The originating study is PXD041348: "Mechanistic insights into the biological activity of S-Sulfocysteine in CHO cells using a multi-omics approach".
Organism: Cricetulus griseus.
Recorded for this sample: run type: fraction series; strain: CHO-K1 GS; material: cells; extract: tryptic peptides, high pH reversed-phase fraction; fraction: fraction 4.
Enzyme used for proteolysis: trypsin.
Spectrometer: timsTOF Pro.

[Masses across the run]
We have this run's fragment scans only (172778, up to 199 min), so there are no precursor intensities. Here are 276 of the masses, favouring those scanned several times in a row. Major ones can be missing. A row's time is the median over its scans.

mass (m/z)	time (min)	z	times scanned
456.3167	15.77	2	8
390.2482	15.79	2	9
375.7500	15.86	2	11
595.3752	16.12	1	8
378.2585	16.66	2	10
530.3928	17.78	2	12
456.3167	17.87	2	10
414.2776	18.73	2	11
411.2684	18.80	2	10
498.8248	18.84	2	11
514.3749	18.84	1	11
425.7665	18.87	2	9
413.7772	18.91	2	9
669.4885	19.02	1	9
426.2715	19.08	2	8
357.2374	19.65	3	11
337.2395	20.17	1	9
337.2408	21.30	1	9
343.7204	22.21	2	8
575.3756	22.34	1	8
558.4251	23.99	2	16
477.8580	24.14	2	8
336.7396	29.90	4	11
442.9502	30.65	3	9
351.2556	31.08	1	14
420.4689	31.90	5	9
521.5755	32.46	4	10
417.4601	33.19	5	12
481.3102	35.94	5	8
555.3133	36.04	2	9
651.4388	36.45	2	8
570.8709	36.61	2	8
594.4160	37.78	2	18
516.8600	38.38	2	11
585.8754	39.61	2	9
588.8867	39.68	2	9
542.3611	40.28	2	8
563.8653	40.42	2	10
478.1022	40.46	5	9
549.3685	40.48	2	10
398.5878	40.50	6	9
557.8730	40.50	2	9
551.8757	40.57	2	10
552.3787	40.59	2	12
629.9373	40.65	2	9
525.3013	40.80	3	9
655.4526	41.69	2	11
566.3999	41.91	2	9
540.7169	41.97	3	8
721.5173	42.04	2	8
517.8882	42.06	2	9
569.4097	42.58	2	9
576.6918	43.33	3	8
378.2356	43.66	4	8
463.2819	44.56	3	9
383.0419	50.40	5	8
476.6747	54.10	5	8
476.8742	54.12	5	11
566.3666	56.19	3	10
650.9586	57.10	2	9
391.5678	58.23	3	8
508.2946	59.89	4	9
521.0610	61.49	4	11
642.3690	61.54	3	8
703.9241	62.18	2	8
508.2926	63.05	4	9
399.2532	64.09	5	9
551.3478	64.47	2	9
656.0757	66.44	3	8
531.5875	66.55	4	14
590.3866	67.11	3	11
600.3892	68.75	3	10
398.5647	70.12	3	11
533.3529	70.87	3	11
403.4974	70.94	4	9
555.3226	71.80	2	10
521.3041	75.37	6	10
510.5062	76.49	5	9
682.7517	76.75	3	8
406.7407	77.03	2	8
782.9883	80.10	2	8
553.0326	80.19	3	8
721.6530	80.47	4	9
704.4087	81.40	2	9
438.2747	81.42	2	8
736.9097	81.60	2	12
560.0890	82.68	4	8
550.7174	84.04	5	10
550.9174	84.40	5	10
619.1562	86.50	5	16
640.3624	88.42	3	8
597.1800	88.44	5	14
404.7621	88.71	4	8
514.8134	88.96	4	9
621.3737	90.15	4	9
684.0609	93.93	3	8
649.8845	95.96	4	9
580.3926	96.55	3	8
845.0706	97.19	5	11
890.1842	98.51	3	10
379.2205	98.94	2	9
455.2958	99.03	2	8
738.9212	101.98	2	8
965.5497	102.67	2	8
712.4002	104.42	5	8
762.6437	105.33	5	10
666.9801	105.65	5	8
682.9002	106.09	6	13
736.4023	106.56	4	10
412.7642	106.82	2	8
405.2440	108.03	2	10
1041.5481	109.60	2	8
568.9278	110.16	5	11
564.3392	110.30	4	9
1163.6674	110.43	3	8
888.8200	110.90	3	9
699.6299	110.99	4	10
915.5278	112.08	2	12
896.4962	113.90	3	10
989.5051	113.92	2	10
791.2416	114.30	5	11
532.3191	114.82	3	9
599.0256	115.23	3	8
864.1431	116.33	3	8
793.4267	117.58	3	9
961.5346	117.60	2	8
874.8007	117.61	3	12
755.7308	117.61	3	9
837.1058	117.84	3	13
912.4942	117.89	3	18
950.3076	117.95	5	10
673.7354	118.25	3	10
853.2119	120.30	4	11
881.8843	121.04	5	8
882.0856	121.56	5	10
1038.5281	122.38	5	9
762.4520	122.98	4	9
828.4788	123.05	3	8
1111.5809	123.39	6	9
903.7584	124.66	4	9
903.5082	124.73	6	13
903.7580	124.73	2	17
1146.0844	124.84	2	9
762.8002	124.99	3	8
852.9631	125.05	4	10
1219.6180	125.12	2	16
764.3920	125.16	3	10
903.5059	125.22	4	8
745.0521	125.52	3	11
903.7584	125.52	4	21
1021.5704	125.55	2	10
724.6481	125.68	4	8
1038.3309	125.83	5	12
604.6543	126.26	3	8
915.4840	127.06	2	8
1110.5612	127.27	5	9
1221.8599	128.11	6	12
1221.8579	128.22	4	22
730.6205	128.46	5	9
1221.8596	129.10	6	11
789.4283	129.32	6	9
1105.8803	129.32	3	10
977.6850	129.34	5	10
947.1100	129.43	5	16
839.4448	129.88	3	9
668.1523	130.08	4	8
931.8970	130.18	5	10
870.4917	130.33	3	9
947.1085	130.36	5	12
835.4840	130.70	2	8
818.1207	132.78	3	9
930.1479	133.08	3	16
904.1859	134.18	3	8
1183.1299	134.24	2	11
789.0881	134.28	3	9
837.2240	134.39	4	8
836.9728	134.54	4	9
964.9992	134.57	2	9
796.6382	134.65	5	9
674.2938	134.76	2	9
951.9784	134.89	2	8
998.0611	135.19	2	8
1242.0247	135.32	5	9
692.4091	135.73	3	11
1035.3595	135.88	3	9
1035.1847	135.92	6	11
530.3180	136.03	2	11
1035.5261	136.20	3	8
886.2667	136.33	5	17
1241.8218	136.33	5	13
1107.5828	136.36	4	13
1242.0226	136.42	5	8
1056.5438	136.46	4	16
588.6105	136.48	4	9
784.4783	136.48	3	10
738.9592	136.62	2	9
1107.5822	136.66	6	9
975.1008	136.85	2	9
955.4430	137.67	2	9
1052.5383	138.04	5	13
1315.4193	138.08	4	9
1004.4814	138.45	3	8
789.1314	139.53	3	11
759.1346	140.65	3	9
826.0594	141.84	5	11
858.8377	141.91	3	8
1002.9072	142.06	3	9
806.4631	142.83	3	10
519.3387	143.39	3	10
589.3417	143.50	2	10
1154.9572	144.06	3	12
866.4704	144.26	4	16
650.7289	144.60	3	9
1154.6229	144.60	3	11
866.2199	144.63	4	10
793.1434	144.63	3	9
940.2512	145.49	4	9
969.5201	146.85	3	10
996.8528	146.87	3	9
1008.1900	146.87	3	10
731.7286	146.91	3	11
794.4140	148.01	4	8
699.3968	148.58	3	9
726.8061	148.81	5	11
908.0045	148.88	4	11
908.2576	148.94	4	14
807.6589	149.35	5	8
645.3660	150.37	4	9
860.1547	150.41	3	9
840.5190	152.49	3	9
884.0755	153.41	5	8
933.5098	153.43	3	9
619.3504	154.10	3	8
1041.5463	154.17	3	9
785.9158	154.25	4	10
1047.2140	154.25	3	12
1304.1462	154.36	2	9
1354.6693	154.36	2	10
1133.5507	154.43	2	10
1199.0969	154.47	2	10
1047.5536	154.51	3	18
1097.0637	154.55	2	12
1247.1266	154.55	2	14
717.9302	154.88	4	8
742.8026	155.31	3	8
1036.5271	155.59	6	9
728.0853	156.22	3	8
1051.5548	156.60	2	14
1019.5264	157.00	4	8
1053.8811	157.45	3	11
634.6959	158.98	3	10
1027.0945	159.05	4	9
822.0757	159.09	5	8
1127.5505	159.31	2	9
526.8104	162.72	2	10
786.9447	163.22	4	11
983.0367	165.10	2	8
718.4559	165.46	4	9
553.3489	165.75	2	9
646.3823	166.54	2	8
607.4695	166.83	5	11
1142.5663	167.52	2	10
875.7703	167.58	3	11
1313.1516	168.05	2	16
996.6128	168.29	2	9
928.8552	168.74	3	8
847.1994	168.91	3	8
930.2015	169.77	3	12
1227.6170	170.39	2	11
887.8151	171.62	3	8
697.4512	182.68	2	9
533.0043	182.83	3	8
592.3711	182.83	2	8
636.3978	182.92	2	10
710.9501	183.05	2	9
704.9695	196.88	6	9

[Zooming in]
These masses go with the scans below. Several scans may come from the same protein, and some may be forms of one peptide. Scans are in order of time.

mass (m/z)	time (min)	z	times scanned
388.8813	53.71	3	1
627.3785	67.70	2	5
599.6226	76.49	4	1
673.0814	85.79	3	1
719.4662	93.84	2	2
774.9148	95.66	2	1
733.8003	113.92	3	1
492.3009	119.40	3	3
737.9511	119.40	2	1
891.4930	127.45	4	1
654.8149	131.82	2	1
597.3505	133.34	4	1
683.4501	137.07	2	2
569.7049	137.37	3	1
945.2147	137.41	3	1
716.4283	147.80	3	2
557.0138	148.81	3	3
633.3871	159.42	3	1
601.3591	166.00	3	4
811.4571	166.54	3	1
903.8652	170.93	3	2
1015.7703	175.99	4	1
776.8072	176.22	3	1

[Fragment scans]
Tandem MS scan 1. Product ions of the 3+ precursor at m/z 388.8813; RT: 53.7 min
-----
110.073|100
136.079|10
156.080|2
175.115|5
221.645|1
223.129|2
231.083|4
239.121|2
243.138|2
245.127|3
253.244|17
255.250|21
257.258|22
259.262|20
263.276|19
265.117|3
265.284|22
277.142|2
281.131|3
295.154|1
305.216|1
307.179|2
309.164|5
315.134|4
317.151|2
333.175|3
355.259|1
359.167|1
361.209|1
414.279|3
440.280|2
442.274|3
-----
Candidate: unassigned

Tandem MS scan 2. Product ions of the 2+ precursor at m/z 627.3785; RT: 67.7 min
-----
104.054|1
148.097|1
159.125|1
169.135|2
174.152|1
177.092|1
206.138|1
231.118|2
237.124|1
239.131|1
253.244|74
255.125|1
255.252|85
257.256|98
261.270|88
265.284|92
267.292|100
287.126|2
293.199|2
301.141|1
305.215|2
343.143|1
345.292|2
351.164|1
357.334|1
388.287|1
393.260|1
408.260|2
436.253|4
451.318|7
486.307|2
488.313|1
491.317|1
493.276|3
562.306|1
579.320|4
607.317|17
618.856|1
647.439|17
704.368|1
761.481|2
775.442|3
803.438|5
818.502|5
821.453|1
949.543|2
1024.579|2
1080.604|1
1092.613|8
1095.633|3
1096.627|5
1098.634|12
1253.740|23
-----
Candidate: [TMTpro]-MGAPAAK[TMTpro], probable, 90%
Ion assignments: {"imm(M)": 104.05, "intact tag": 305.22, "a1": 408.26, "b1": 436.25, "y1": 451.32, "b2": 493.28, "y5": 761.48, "a6": 775.44, "b6": 803.44, "y6": 818.50, "precursor": 1253.74}

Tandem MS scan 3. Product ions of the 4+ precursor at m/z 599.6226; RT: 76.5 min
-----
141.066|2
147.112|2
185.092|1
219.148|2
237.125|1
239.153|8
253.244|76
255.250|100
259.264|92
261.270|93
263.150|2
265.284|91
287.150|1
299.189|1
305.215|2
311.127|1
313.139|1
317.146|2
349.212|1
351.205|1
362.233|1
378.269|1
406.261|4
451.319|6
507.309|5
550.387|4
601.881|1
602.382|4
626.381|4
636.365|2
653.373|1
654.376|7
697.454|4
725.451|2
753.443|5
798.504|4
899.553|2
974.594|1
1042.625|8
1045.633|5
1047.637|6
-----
Candidate: no peptide assigned

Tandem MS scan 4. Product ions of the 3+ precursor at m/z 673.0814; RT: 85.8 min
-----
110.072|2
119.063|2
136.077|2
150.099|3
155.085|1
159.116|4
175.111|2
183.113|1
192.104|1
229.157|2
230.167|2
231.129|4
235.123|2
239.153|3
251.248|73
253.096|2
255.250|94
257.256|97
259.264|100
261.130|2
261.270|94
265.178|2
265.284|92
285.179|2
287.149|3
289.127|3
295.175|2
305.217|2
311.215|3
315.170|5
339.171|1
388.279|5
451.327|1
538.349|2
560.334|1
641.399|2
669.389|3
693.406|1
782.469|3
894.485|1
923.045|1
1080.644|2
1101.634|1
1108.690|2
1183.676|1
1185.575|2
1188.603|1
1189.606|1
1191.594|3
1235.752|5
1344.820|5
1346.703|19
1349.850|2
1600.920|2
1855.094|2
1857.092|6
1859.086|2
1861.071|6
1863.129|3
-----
Candidate: [TMTpro]-IK[TMTpro]QEQLMSK[TMTpro], probable, 90%
Ion assignments: {"y2": 538.35, "y3": 669.39, "y4": 782.47, "b5": 1235.75}

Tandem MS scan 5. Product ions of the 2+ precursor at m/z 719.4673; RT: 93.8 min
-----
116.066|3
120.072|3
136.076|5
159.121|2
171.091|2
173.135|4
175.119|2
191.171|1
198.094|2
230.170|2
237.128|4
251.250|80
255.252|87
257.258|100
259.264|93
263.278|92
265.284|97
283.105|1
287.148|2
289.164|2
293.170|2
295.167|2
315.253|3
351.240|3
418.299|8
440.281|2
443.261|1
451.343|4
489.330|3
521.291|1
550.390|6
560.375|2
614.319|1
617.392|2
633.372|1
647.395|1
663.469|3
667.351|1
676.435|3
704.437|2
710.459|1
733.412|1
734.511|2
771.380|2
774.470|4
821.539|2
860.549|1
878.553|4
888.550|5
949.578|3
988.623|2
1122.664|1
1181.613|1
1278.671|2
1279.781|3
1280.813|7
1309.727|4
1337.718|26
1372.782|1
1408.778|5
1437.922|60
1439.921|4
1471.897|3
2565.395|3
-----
Candidate: [TMTpro]-LAAGSAIVK[TMTpro], probable, 90%
Ion assignments: {"b1": 418.30, "b2": 489.33, "y2": 550.39, "b3": 560.38, "b4": 617.39, "y3": 663.47, "a5": 676.44, "b5": 704.44, "precursor-H2O++": 710.46, "y4": 734.51, "y5": 821.54, "y6-H2O": 860.55, "y6": 878.55, "b7": 888.55, "precursor": 1437.92}

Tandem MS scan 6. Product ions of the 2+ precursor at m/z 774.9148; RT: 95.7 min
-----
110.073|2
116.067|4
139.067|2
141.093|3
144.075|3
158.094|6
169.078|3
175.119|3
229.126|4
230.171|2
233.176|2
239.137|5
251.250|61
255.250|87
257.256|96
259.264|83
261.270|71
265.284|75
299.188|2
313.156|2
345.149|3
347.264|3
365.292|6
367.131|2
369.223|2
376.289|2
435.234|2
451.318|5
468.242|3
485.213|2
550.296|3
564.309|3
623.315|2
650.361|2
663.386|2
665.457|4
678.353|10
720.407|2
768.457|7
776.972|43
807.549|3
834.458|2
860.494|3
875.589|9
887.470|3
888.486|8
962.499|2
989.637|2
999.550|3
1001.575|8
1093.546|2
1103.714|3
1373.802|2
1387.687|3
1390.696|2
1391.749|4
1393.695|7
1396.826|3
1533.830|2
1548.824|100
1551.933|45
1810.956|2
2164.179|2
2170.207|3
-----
Candidate: [TMTpro]-NMLGNQMLPAR, probable, 90%
Ion assignments: {"y1-NH3": 158.09, "y1": 175.12, "y2-NH3": 229.13, "b2": 550.30, "b3": 663.39, "b4": 720.41, "b5": 834.46, "b6": 962.50, "y9": 999.55, "b7": 1093.55}

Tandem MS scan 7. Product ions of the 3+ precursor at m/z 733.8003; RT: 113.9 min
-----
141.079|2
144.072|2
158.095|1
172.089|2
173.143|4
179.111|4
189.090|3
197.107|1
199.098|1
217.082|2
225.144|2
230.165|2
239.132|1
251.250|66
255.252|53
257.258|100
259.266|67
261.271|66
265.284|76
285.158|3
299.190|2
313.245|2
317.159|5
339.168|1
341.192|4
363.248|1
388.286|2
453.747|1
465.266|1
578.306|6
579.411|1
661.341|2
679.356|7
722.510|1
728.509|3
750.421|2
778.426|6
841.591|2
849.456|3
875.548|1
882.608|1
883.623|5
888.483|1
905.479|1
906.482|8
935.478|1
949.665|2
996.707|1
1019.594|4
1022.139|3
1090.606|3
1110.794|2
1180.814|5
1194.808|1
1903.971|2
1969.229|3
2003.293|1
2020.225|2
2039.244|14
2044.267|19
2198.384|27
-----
Candidate: [TMTpro]-GTDTVAGIALIK[TMTpro]K[TMTpro], probable, 90%
Ion assignments: {"b3": 578.31, "b4-H2O": 661.34, "b4": 679.36, "b5": 778.43, "b6": 849.46, "y2": 883.62, "b7-H2O": 888.48, "b7": 906.48, "y3": 996.71, "b9": 1090.61, "y5": 1180.81}

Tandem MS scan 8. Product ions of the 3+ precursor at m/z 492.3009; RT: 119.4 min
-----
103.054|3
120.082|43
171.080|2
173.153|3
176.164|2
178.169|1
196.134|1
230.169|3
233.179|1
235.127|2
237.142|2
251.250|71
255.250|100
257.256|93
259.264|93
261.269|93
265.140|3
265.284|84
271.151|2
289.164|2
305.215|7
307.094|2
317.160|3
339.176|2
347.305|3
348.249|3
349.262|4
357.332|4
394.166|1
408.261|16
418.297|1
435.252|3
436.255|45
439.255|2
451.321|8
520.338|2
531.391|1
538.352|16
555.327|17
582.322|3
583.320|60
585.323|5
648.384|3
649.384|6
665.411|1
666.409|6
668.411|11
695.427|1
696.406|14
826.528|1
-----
Candidate: [TMTpro]-MFILQSK[TMTpro], confident, 99%
Ion assignments: {"imm(F)": 120.08, "intact tag": 305.22, "a1": 408.26, "b1": 436.26, "y1": 451.32, "y2-H2O": 520.34, "y2": 538.35, "a2": 555.33, "b2": 583.32, "y3-NH3": 649.38, "y3": 666.41, "a3": 668.41, "b3": 696.41}

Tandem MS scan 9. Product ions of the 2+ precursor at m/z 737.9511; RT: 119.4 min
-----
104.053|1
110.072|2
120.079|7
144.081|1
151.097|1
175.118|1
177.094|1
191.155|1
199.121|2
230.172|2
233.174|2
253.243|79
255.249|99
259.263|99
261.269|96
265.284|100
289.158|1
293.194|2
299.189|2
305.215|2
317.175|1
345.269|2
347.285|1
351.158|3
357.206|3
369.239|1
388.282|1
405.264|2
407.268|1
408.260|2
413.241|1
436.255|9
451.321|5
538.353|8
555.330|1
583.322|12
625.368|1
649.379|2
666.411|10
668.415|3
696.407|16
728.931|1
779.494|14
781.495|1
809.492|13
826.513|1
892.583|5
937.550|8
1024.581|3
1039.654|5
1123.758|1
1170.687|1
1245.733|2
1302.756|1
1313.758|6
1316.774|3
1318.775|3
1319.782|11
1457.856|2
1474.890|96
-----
The same neutral mass as scan 8, in a different charge state and at about the same time. Recurring here: that scan's b1, b2, b3, y1, y2 and y3.
Candidate: [TMTpro]-MFILQSK[TMTpro], confident, 99%
Ion assignments: {"imm(M)": 104.05, "imm(F)": 120.08, "intact tag": 305.22, "a1": 408.26, "b1": 436.26, "y1": 451.32, "y2": 538.35, "a2": 555.33, "b2": 583.32, "y3-NH3": 649.38, "y3": 666.41, "a3": 668.42, "b3": 696.41, "y4": 779.49, "a4": 781.50, "b4": 809.49, "y5": 892.58, "b5": 937.55, "b6": 1024.58, "y6": 1039.65, "precursor": 1474.89}

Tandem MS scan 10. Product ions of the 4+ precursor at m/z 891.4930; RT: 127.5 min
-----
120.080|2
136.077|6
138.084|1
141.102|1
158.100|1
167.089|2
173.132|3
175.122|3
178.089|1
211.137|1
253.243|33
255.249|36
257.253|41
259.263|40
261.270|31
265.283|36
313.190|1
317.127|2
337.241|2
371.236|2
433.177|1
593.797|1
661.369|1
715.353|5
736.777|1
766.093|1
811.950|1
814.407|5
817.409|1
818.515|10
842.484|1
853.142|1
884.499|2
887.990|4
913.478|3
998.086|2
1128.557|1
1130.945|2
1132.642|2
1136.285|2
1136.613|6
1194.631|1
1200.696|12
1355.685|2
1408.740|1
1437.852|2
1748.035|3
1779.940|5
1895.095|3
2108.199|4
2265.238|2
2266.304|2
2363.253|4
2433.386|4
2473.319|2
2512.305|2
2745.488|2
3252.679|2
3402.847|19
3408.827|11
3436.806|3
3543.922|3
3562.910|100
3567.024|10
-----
Candidate: [TMTpro]-C[Carbamidomethyl]SYVVTN[Deamidated]GLGVNVFK[TMTpro]DPVADPNK[TMTpro]R, possible, 55%; alternatively [TMTpro]-C[Carbamidomethyl]SYVVTNGLGVNVFK[TMTpro]DPVADPNK[TMTpro]R as its M+1 isotope, unlikely, 15%
The 1 Da shift has two readings: isotope or deamidation.
Ion assignments (top candidate): {"imm(F)": 120.08, "imm(Y)": 136.08, "y1": 175.12, "b3": 715.35, "b4": 814.41, "y4": 818.52, "b5": 913.48, "y15++": 1132.64, "y8": 1200.70, "y10": 1748.04, "y11": 1895.10, "y13": 2108.20, "b16": 2363.25, "b20": 2745.49}

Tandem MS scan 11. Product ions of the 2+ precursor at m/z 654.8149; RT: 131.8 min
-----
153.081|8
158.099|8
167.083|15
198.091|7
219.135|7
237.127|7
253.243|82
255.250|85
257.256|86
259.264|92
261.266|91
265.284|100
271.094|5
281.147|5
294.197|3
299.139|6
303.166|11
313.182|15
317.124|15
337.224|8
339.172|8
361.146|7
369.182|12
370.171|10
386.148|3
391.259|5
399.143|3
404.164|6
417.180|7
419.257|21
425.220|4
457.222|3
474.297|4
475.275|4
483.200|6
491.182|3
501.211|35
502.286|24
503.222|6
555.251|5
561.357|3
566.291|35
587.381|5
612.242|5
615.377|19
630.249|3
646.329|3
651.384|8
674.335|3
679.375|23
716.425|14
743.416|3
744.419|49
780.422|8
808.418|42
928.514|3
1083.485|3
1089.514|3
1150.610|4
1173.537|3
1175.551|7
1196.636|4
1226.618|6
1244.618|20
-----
Candidate: no reliable match

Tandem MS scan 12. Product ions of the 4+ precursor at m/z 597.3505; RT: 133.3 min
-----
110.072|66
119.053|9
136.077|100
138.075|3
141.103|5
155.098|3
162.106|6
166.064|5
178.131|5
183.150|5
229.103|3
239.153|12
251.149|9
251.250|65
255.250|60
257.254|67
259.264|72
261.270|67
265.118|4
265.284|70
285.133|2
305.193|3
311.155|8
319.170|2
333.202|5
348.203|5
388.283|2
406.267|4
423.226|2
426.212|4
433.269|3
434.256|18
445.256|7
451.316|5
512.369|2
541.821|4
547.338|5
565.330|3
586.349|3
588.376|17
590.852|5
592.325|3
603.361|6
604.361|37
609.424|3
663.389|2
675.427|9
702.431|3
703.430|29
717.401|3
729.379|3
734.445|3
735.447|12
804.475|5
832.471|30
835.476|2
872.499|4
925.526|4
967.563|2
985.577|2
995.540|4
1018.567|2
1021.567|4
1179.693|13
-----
Candidate: [TMTpro]-ELGVEYVLPPLHFHK[TMTpro], confident, 99%
Ion assignments: {"imm(H)": 110.07, "imm(Y)": 136.08, "int PLH": 348.20, "a1": 406.27, "b1": 434.26, "int PPLH": 445.26, "y1": 451.32, "y6++": 541.82, "b2": 547.34, "b3-H2O": 586.35, "y2": 588.38, "int PPLHF": 592.33, "b3": 604.36, "b4": 703.43, "int PPLHFH": 729.38, "y3": 735.45, "a5": 804.48, "b5": 832.47, "y4": 872.50, "y5": 985.58, "b6": 995.54, "y7": 1179.69}

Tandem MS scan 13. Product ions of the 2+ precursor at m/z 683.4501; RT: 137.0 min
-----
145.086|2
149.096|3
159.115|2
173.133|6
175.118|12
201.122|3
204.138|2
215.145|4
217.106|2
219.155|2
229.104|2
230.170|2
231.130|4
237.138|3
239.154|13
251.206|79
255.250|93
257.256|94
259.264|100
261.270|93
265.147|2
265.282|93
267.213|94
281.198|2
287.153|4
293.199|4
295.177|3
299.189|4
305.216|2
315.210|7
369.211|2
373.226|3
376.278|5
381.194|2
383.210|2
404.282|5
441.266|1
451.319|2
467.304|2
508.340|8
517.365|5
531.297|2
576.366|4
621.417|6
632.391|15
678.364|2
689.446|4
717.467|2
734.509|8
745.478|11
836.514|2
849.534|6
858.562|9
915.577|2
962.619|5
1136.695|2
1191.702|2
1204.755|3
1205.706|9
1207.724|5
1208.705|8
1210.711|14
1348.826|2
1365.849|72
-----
Candidate: [TMTpro]-VLDILGK[TMTpro], probable, 90%
Ion assignments: {"intact tag": 305.22, "b1": 404.28, "y1": 451.32, "y2": 508.34, "b2": 517.37, "b3": 632.39, "y4": 734.51, "b4": 745.48, "y5": 849.53, "b5": 858.56, "b6": 915.58, "y6": 962.62}

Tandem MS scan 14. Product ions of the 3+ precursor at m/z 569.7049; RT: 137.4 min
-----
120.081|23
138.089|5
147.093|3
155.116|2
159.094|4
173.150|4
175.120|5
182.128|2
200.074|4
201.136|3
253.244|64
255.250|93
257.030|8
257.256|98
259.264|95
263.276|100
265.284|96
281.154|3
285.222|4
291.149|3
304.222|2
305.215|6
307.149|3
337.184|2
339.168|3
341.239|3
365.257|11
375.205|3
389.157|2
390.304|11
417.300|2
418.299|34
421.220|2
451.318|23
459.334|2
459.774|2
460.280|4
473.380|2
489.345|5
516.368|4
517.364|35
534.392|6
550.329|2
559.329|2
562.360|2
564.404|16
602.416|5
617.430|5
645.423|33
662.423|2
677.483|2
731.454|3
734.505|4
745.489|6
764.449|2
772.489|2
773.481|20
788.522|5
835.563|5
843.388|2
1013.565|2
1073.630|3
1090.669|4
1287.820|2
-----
Candidate: [TMTpro]-IVQQVTGILK[TMTpro], confident, 99%
Ion assignments: {"intact tag": 305.22, "a1": 390.30, "b1": 418.30, "y1": 451.32, "b2": 517.36, "y2": 564.40, "a3": 617.43, "b3": 645.42, "y3": 677.48, "y4": 734.51, "a4": 745.49, "b4": 773.48, "y5": 835.56}

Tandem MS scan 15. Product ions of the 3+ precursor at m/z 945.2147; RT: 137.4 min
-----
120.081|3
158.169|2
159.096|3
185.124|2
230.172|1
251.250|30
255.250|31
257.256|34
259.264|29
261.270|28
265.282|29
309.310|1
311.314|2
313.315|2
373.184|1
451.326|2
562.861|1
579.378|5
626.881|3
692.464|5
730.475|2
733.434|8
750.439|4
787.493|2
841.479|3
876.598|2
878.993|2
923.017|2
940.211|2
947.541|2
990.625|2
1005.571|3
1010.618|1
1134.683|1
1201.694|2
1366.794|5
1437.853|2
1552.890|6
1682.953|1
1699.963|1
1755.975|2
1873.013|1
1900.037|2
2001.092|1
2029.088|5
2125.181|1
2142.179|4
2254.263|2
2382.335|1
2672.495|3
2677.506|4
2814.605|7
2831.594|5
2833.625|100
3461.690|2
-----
Candidate: [TMTpro]-K[TMTpro]WSIENVSFGSGGALLQK[TMTpro], probable, 90%
Ion assignments: {"imm(F)": 120.08, "y1": 451.33, "y2": 579.38, "b5++": 626.88, "y3": 692.46, "b7++": 733.43, "b9-H2O++": 841.48, "y5": 876.60, "b10++": 878.99, "y7": 990.63, "b3": 1010.62, "y9": 1134.68, "b6": 1366.79, "b8": 1552.89, "b9-NH3": 1682.95, "b9": 1699.96, "a14": 2001.09, "b14": 2029.09, "b15-NH3": 2125.18, "b15": 2142.18, "precursor": 2833.63}

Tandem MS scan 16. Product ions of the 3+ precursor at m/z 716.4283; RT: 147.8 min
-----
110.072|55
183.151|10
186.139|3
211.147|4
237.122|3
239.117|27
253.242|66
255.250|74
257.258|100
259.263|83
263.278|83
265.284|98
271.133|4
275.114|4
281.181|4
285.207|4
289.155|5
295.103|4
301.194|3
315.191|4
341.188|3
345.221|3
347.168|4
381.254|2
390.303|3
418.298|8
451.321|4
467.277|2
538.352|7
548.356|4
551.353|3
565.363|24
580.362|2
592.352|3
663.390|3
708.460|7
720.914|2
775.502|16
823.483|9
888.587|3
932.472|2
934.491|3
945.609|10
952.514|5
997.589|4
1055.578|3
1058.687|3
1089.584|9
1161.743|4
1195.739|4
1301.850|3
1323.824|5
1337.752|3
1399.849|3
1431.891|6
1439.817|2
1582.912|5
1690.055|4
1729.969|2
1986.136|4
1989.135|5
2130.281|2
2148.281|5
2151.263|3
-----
Candidate: [TMTpro]-IFPLLGLHEDGLSK[TMTpro], confident, 99%
Ion assignments: {"imm(H)": 110.07, "a1": 390.30, "b1": 418.30, "y1": 451.32, "y2": 538.35, "b2": 565.36, "y4": 708.46, "b4": 775.50, "y5": 823.48, "b5": 888.59, "b6": 945.61, "b7": 1058.69, "y7": 1089.58, "b8": 1195.74, "b10": 1439.82, "y12": 1582.91, "y13": 1729.97}

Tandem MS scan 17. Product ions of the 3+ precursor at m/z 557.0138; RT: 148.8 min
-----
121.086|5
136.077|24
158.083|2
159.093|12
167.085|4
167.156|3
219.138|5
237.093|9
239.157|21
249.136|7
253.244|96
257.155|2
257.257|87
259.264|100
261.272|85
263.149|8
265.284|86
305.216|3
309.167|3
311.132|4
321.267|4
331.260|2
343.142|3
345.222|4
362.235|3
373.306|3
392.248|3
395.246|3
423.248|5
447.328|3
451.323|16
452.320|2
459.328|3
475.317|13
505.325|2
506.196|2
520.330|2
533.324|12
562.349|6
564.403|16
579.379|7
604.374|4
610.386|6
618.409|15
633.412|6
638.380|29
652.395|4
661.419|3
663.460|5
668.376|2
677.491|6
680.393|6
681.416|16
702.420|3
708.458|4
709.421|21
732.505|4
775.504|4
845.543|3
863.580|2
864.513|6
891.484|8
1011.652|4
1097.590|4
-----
Candidate: [TMTpro]-GLYAPWLLK[TMTpro], confident, 99%
Ion assignments: {"imm(Y)": 136.08, "imm(W)": 159.09, "intact tag": 305.22, "b1": 362.24, "a2": 447.33, "y1": 451.32, "b2": 475.32, "y2": 564.40, "a3": 610.39, "b3": 638.38, "y3": 677.49, "b4": 709.42, "y4": 863.58}

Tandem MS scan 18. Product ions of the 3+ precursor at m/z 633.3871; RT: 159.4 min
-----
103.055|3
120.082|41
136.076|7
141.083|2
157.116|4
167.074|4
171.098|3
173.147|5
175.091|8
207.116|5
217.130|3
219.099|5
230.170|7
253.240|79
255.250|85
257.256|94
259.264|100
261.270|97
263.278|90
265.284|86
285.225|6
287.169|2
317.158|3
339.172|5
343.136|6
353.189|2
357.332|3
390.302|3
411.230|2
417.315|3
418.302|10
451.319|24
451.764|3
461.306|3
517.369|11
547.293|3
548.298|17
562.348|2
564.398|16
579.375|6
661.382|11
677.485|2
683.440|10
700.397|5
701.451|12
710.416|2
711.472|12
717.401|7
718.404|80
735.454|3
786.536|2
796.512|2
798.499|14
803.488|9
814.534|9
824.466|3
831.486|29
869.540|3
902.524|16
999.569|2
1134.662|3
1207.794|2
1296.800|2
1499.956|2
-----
Candidate: [TMTpro]-IVPSLLFNMQK[TMTpro], probable, 90%
Ion assignments: {"imm(F)": 120.08, "a1": 390.30, "b1": 418.30, "y1": 451.32, "b2": 517.37, "y2-NH3": 562.35, "y2": 579.38, "b4-H2O": 683.44, "b4": 701.45, "y3": 710.42, "a5": 786.54, "b5-H2O": 796.51, "b5": 814.53, "y4": 824.47}

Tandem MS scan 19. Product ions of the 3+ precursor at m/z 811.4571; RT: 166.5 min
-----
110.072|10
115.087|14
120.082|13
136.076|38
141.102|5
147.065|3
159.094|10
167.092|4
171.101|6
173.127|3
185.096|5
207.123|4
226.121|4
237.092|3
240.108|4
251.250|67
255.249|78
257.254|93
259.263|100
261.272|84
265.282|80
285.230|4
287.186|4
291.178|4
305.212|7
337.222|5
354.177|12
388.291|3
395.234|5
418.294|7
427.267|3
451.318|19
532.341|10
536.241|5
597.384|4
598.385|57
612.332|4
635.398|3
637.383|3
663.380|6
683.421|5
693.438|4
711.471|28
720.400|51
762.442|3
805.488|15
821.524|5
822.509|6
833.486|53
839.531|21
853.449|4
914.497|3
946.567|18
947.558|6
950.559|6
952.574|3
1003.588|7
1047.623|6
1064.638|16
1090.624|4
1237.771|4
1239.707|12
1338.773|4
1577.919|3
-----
Candidate: [TMTpro]-LNMGILGSYDPQQIFK[TMTpro], confident, 99%
Ion assignments: {"imm(F)": 120.08, "imm(Y)": 136.08, "intact tag": 305.21, "int PQQ": 354.18, "b1": 418.29, "y1": 451.32, "b2": 532.34, "y2": 598.39, "b3": 663.38, "y3": 711.47, "b4": 720.40, "a5": 805.49, "y4-NH3": 822.51, "b5": 833.49, "y4": 839.53, "b6": 946.57, "y5-NH3": 950.56, "b7": 1003.59, "y6": 1064.64, "b8": 1090.62}

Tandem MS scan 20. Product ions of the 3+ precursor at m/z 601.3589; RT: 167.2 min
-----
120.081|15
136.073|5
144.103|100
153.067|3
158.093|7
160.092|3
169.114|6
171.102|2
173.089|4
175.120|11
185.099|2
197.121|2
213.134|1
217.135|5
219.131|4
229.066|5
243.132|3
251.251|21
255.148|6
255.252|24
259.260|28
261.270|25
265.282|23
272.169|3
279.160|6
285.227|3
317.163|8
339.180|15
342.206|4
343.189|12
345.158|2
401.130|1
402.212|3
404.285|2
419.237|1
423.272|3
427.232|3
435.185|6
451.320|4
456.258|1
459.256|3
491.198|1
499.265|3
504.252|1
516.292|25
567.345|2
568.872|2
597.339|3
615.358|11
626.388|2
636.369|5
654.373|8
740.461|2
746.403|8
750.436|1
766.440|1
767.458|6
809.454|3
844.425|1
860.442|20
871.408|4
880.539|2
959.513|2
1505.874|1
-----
Candidate: [TMTpro]-VYSLLLGDWK[TMTpro], probable, 90%
Ion assignments: {"imm(Y)": 136.07, "b1": 404.29, "y1": 451.32, "b2": 567.35, "a3": 626.39, "b3-H2O": 636.37, "b3": 654.37, "b4": 767.46, "y4": 809.45, "b5": 880.54}

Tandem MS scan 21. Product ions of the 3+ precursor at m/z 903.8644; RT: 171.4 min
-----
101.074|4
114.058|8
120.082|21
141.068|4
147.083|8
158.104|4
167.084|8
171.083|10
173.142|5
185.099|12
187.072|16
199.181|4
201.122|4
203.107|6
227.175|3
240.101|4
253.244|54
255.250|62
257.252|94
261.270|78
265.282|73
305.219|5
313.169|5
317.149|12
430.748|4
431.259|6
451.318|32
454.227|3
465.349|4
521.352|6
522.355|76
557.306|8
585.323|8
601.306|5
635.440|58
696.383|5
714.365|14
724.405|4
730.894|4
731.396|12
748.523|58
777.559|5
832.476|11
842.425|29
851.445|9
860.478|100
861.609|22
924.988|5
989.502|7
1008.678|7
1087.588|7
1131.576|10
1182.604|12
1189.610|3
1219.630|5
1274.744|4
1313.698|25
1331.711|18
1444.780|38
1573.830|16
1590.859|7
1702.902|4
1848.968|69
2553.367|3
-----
Candidate: [Acetyl]-AGEQK[TMTpro]PSSSLLEQFILLAK[TMTpro], confident, 99%
Ion assignments: {"imm(F)": 120.08, "int GE": 187.07, "int LL-CO": 199.18, "int SL": 201.12, "int LL": 227.18, "b5++": 430.75, "y1": 451.32, "y2": 522.36, "int PSSSLL": 585.32, "b9-NH3++": 601.31, "y3": 635.44, "y4": 748.52, "b13++": 851.45, "b5": 860.48, "y5": 861.61, "b14++": 924.99, "y6": 1008.68, "b10-H2O": 1313.70, "b10": 1331.71, "b11": 1444.78, "b12": 1573.83, "b14": 1848.97}

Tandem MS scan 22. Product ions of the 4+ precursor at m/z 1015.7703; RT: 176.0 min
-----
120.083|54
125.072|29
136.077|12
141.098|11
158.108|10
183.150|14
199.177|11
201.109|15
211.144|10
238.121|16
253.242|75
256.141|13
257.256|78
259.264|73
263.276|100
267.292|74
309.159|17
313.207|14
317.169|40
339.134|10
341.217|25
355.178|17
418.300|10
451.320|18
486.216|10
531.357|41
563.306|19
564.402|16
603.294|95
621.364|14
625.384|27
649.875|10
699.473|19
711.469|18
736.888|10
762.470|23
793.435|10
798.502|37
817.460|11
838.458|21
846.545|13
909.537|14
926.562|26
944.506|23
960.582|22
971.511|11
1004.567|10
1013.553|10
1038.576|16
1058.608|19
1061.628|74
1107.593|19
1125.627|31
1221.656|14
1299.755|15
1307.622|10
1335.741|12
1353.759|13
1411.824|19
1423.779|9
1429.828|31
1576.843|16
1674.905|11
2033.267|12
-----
Candidate: [TMTpro]-MGPNLQLIEGDAEQLAGMITFTC[Carbamidomethyl]NLAENVSSK[TMTpro], possible, 60%
Ion assignments: {"imm(F)": 120.08, "y1": 451.32, "y3": 625.38, "b5": 817.46, "y14++": 944.51, "y7": 1038.58, "b7": 1058.61}
Probable co-eluting peptide: [TMTpro]-TATALFESPLSATVQDALQSFLK[TMTpro], charge 3, m/z 1016.24; its peaks: y2 564.40, b5 762.47, y4 798.50, b6 909.54, y5 926.56

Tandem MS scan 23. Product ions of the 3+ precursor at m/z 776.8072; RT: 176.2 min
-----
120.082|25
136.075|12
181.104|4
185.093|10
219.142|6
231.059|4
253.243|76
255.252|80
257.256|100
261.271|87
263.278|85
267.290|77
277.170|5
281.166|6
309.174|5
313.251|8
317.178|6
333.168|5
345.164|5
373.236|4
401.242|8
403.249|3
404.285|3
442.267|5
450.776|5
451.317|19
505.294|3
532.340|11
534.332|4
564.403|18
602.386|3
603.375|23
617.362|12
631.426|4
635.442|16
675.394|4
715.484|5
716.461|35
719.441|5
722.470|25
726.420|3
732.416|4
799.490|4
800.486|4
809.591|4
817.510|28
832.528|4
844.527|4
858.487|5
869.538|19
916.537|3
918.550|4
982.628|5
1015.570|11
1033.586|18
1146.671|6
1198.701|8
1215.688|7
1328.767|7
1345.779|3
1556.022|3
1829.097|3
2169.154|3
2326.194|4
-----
Candidate: [TMTpro]-VQALTTDISLIFSALK[TMTpro], confident, 99%
Ion assignments: {"imm(F)": 120.08, "b1": 404.29, "y1": 451.32, "b2": 532.34, "y2": 564.40, "b3": 603.38, "y3": 635.44, "b4": 716.46, "y4": 722.47, "b5-H2O": 799.49, "b5-NH3": 800.49, "b5": 817.51, "y5": 869.54, "b6": 918.55, "y6": 982.63, "b7-H2O": 1015.57, "b7": 1033.59, "b8": 1146.67, "b9-H2O": 1215.69, "b10-H2O": 1328.77}

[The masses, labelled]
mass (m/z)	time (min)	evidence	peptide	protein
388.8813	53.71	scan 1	unknown	-
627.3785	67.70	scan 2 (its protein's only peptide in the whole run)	[TMTpro]-MGAPAAK[TMTpro]	Uncharacterized protein (G3HYA1) (rests on one peptide)
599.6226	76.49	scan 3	unknown	-
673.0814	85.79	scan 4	[TMTpro]-IK[TMTpro]QEQLMSK[TMTpro]	Mrps15
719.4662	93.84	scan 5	[TMTpro]-LAAGSAIVK[TMTpro]	Pds5b
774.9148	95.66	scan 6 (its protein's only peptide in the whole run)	[TMTpro]-NMLGNQMLPAR	Glutamate receptor (A0A061I528) (rests on one peptide)
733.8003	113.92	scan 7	[TMTpro]-GTDTVAGIALIK[TMTpro]K[TMTpro]	Nicotinamide phosphoribosyltransferase (A0A061I092)
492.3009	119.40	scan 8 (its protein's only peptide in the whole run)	[TMTpro]-MFILQSK[TMTpro]	Pfdn1 (rests on one peptide)
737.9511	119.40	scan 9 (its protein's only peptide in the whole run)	[TMTpro]-MFILQSK[TMTpro]	Pfdn1 (rests on one peptide)
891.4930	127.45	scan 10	[TMTpro]-C[Carbamidomethyl]SYVVTN[Deamidated]GLGVNVFK[TMTpro]DPVADPNK[TMTpro]R (uncertain)	Nicotinamide phosphoribosyltransferase (A0A061I092), if the peptide is right
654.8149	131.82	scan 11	unknown	-
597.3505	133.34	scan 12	[TMTpro]-ELGVEYVLPPLHFHK[TMTpro]	Mrps15
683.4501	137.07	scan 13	[TMTpro]-VLDILGK[TMTpro]	Nicotinamide phosphoribosyltransferase (A0A061I092)
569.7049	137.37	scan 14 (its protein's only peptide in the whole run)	[TMTpro]-IVQQVTGILK[TMTpro]	Slc30a5 (rests on one peptide)
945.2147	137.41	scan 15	[TMTpro]-K[TMTpro]WSIENVSFGSGGALLQK[TMTpro]	Nicotinamide phosphoribosyltransferase (A0A061I092)
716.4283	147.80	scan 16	[TMTpro]-IFPLLGLHEDGLSK[TMTpro]	Cog4
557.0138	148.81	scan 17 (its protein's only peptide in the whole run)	[TMTpro]-GLYAPWLLK[TMTpro]	Mfsd3 (rests on one peptide)
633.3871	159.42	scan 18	[TMTpro]-IVPSLLFNMQK[TMTpro]	Protein EFR3 homolog A (A0A9J7K9S2)
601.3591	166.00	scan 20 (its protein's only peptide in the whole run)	[TMTpro]-VYSLLLGDWK[TMTpro]	Constitutive coactivator of peroxisome proliferator-activated receptor gamma (G3HNT8) (rests on one peptide)
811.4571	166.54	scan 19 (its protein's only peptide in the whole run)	[TMTpro]-LNMGILGSYDPQQIFK[TMTpro]	Traf7 (rests on one peptide)
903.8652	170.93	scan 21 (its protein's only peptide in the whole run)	[Acetyl]-AGEQK[TMTpro]PSSSLLEQFILLAK[TMTpro]	Cops7b (rests on one peptide)
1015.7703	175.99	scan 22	[TMTpro]-MGPNLQLIEGDAEQLAGMITFTC[Carbamidomethyl]NLAENVSSK[TMTpro] (uncertain)	Cog4, if the peptide is right
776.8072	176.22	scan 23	[TMTpro]-VQALTTDISLIFSALK[TMTpro]	Larp1

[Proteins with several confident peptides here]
- Scans 4 and 12: 2 peptides of Small ribosomal subunit protein uS15m (Mrps15, A0A9J7GMX5). These scans cover residues 131-139 and 209-223 of its 282 residues.
- Scans 7, 13 and 15: 3 peptides of Nicotinamide phosphoribosyltransferase (H671_5g14874, A0A061I092). These scans cover residues 244-256, 351-357 and 399-416 of its 518 residues. Scan 10 may belong here too.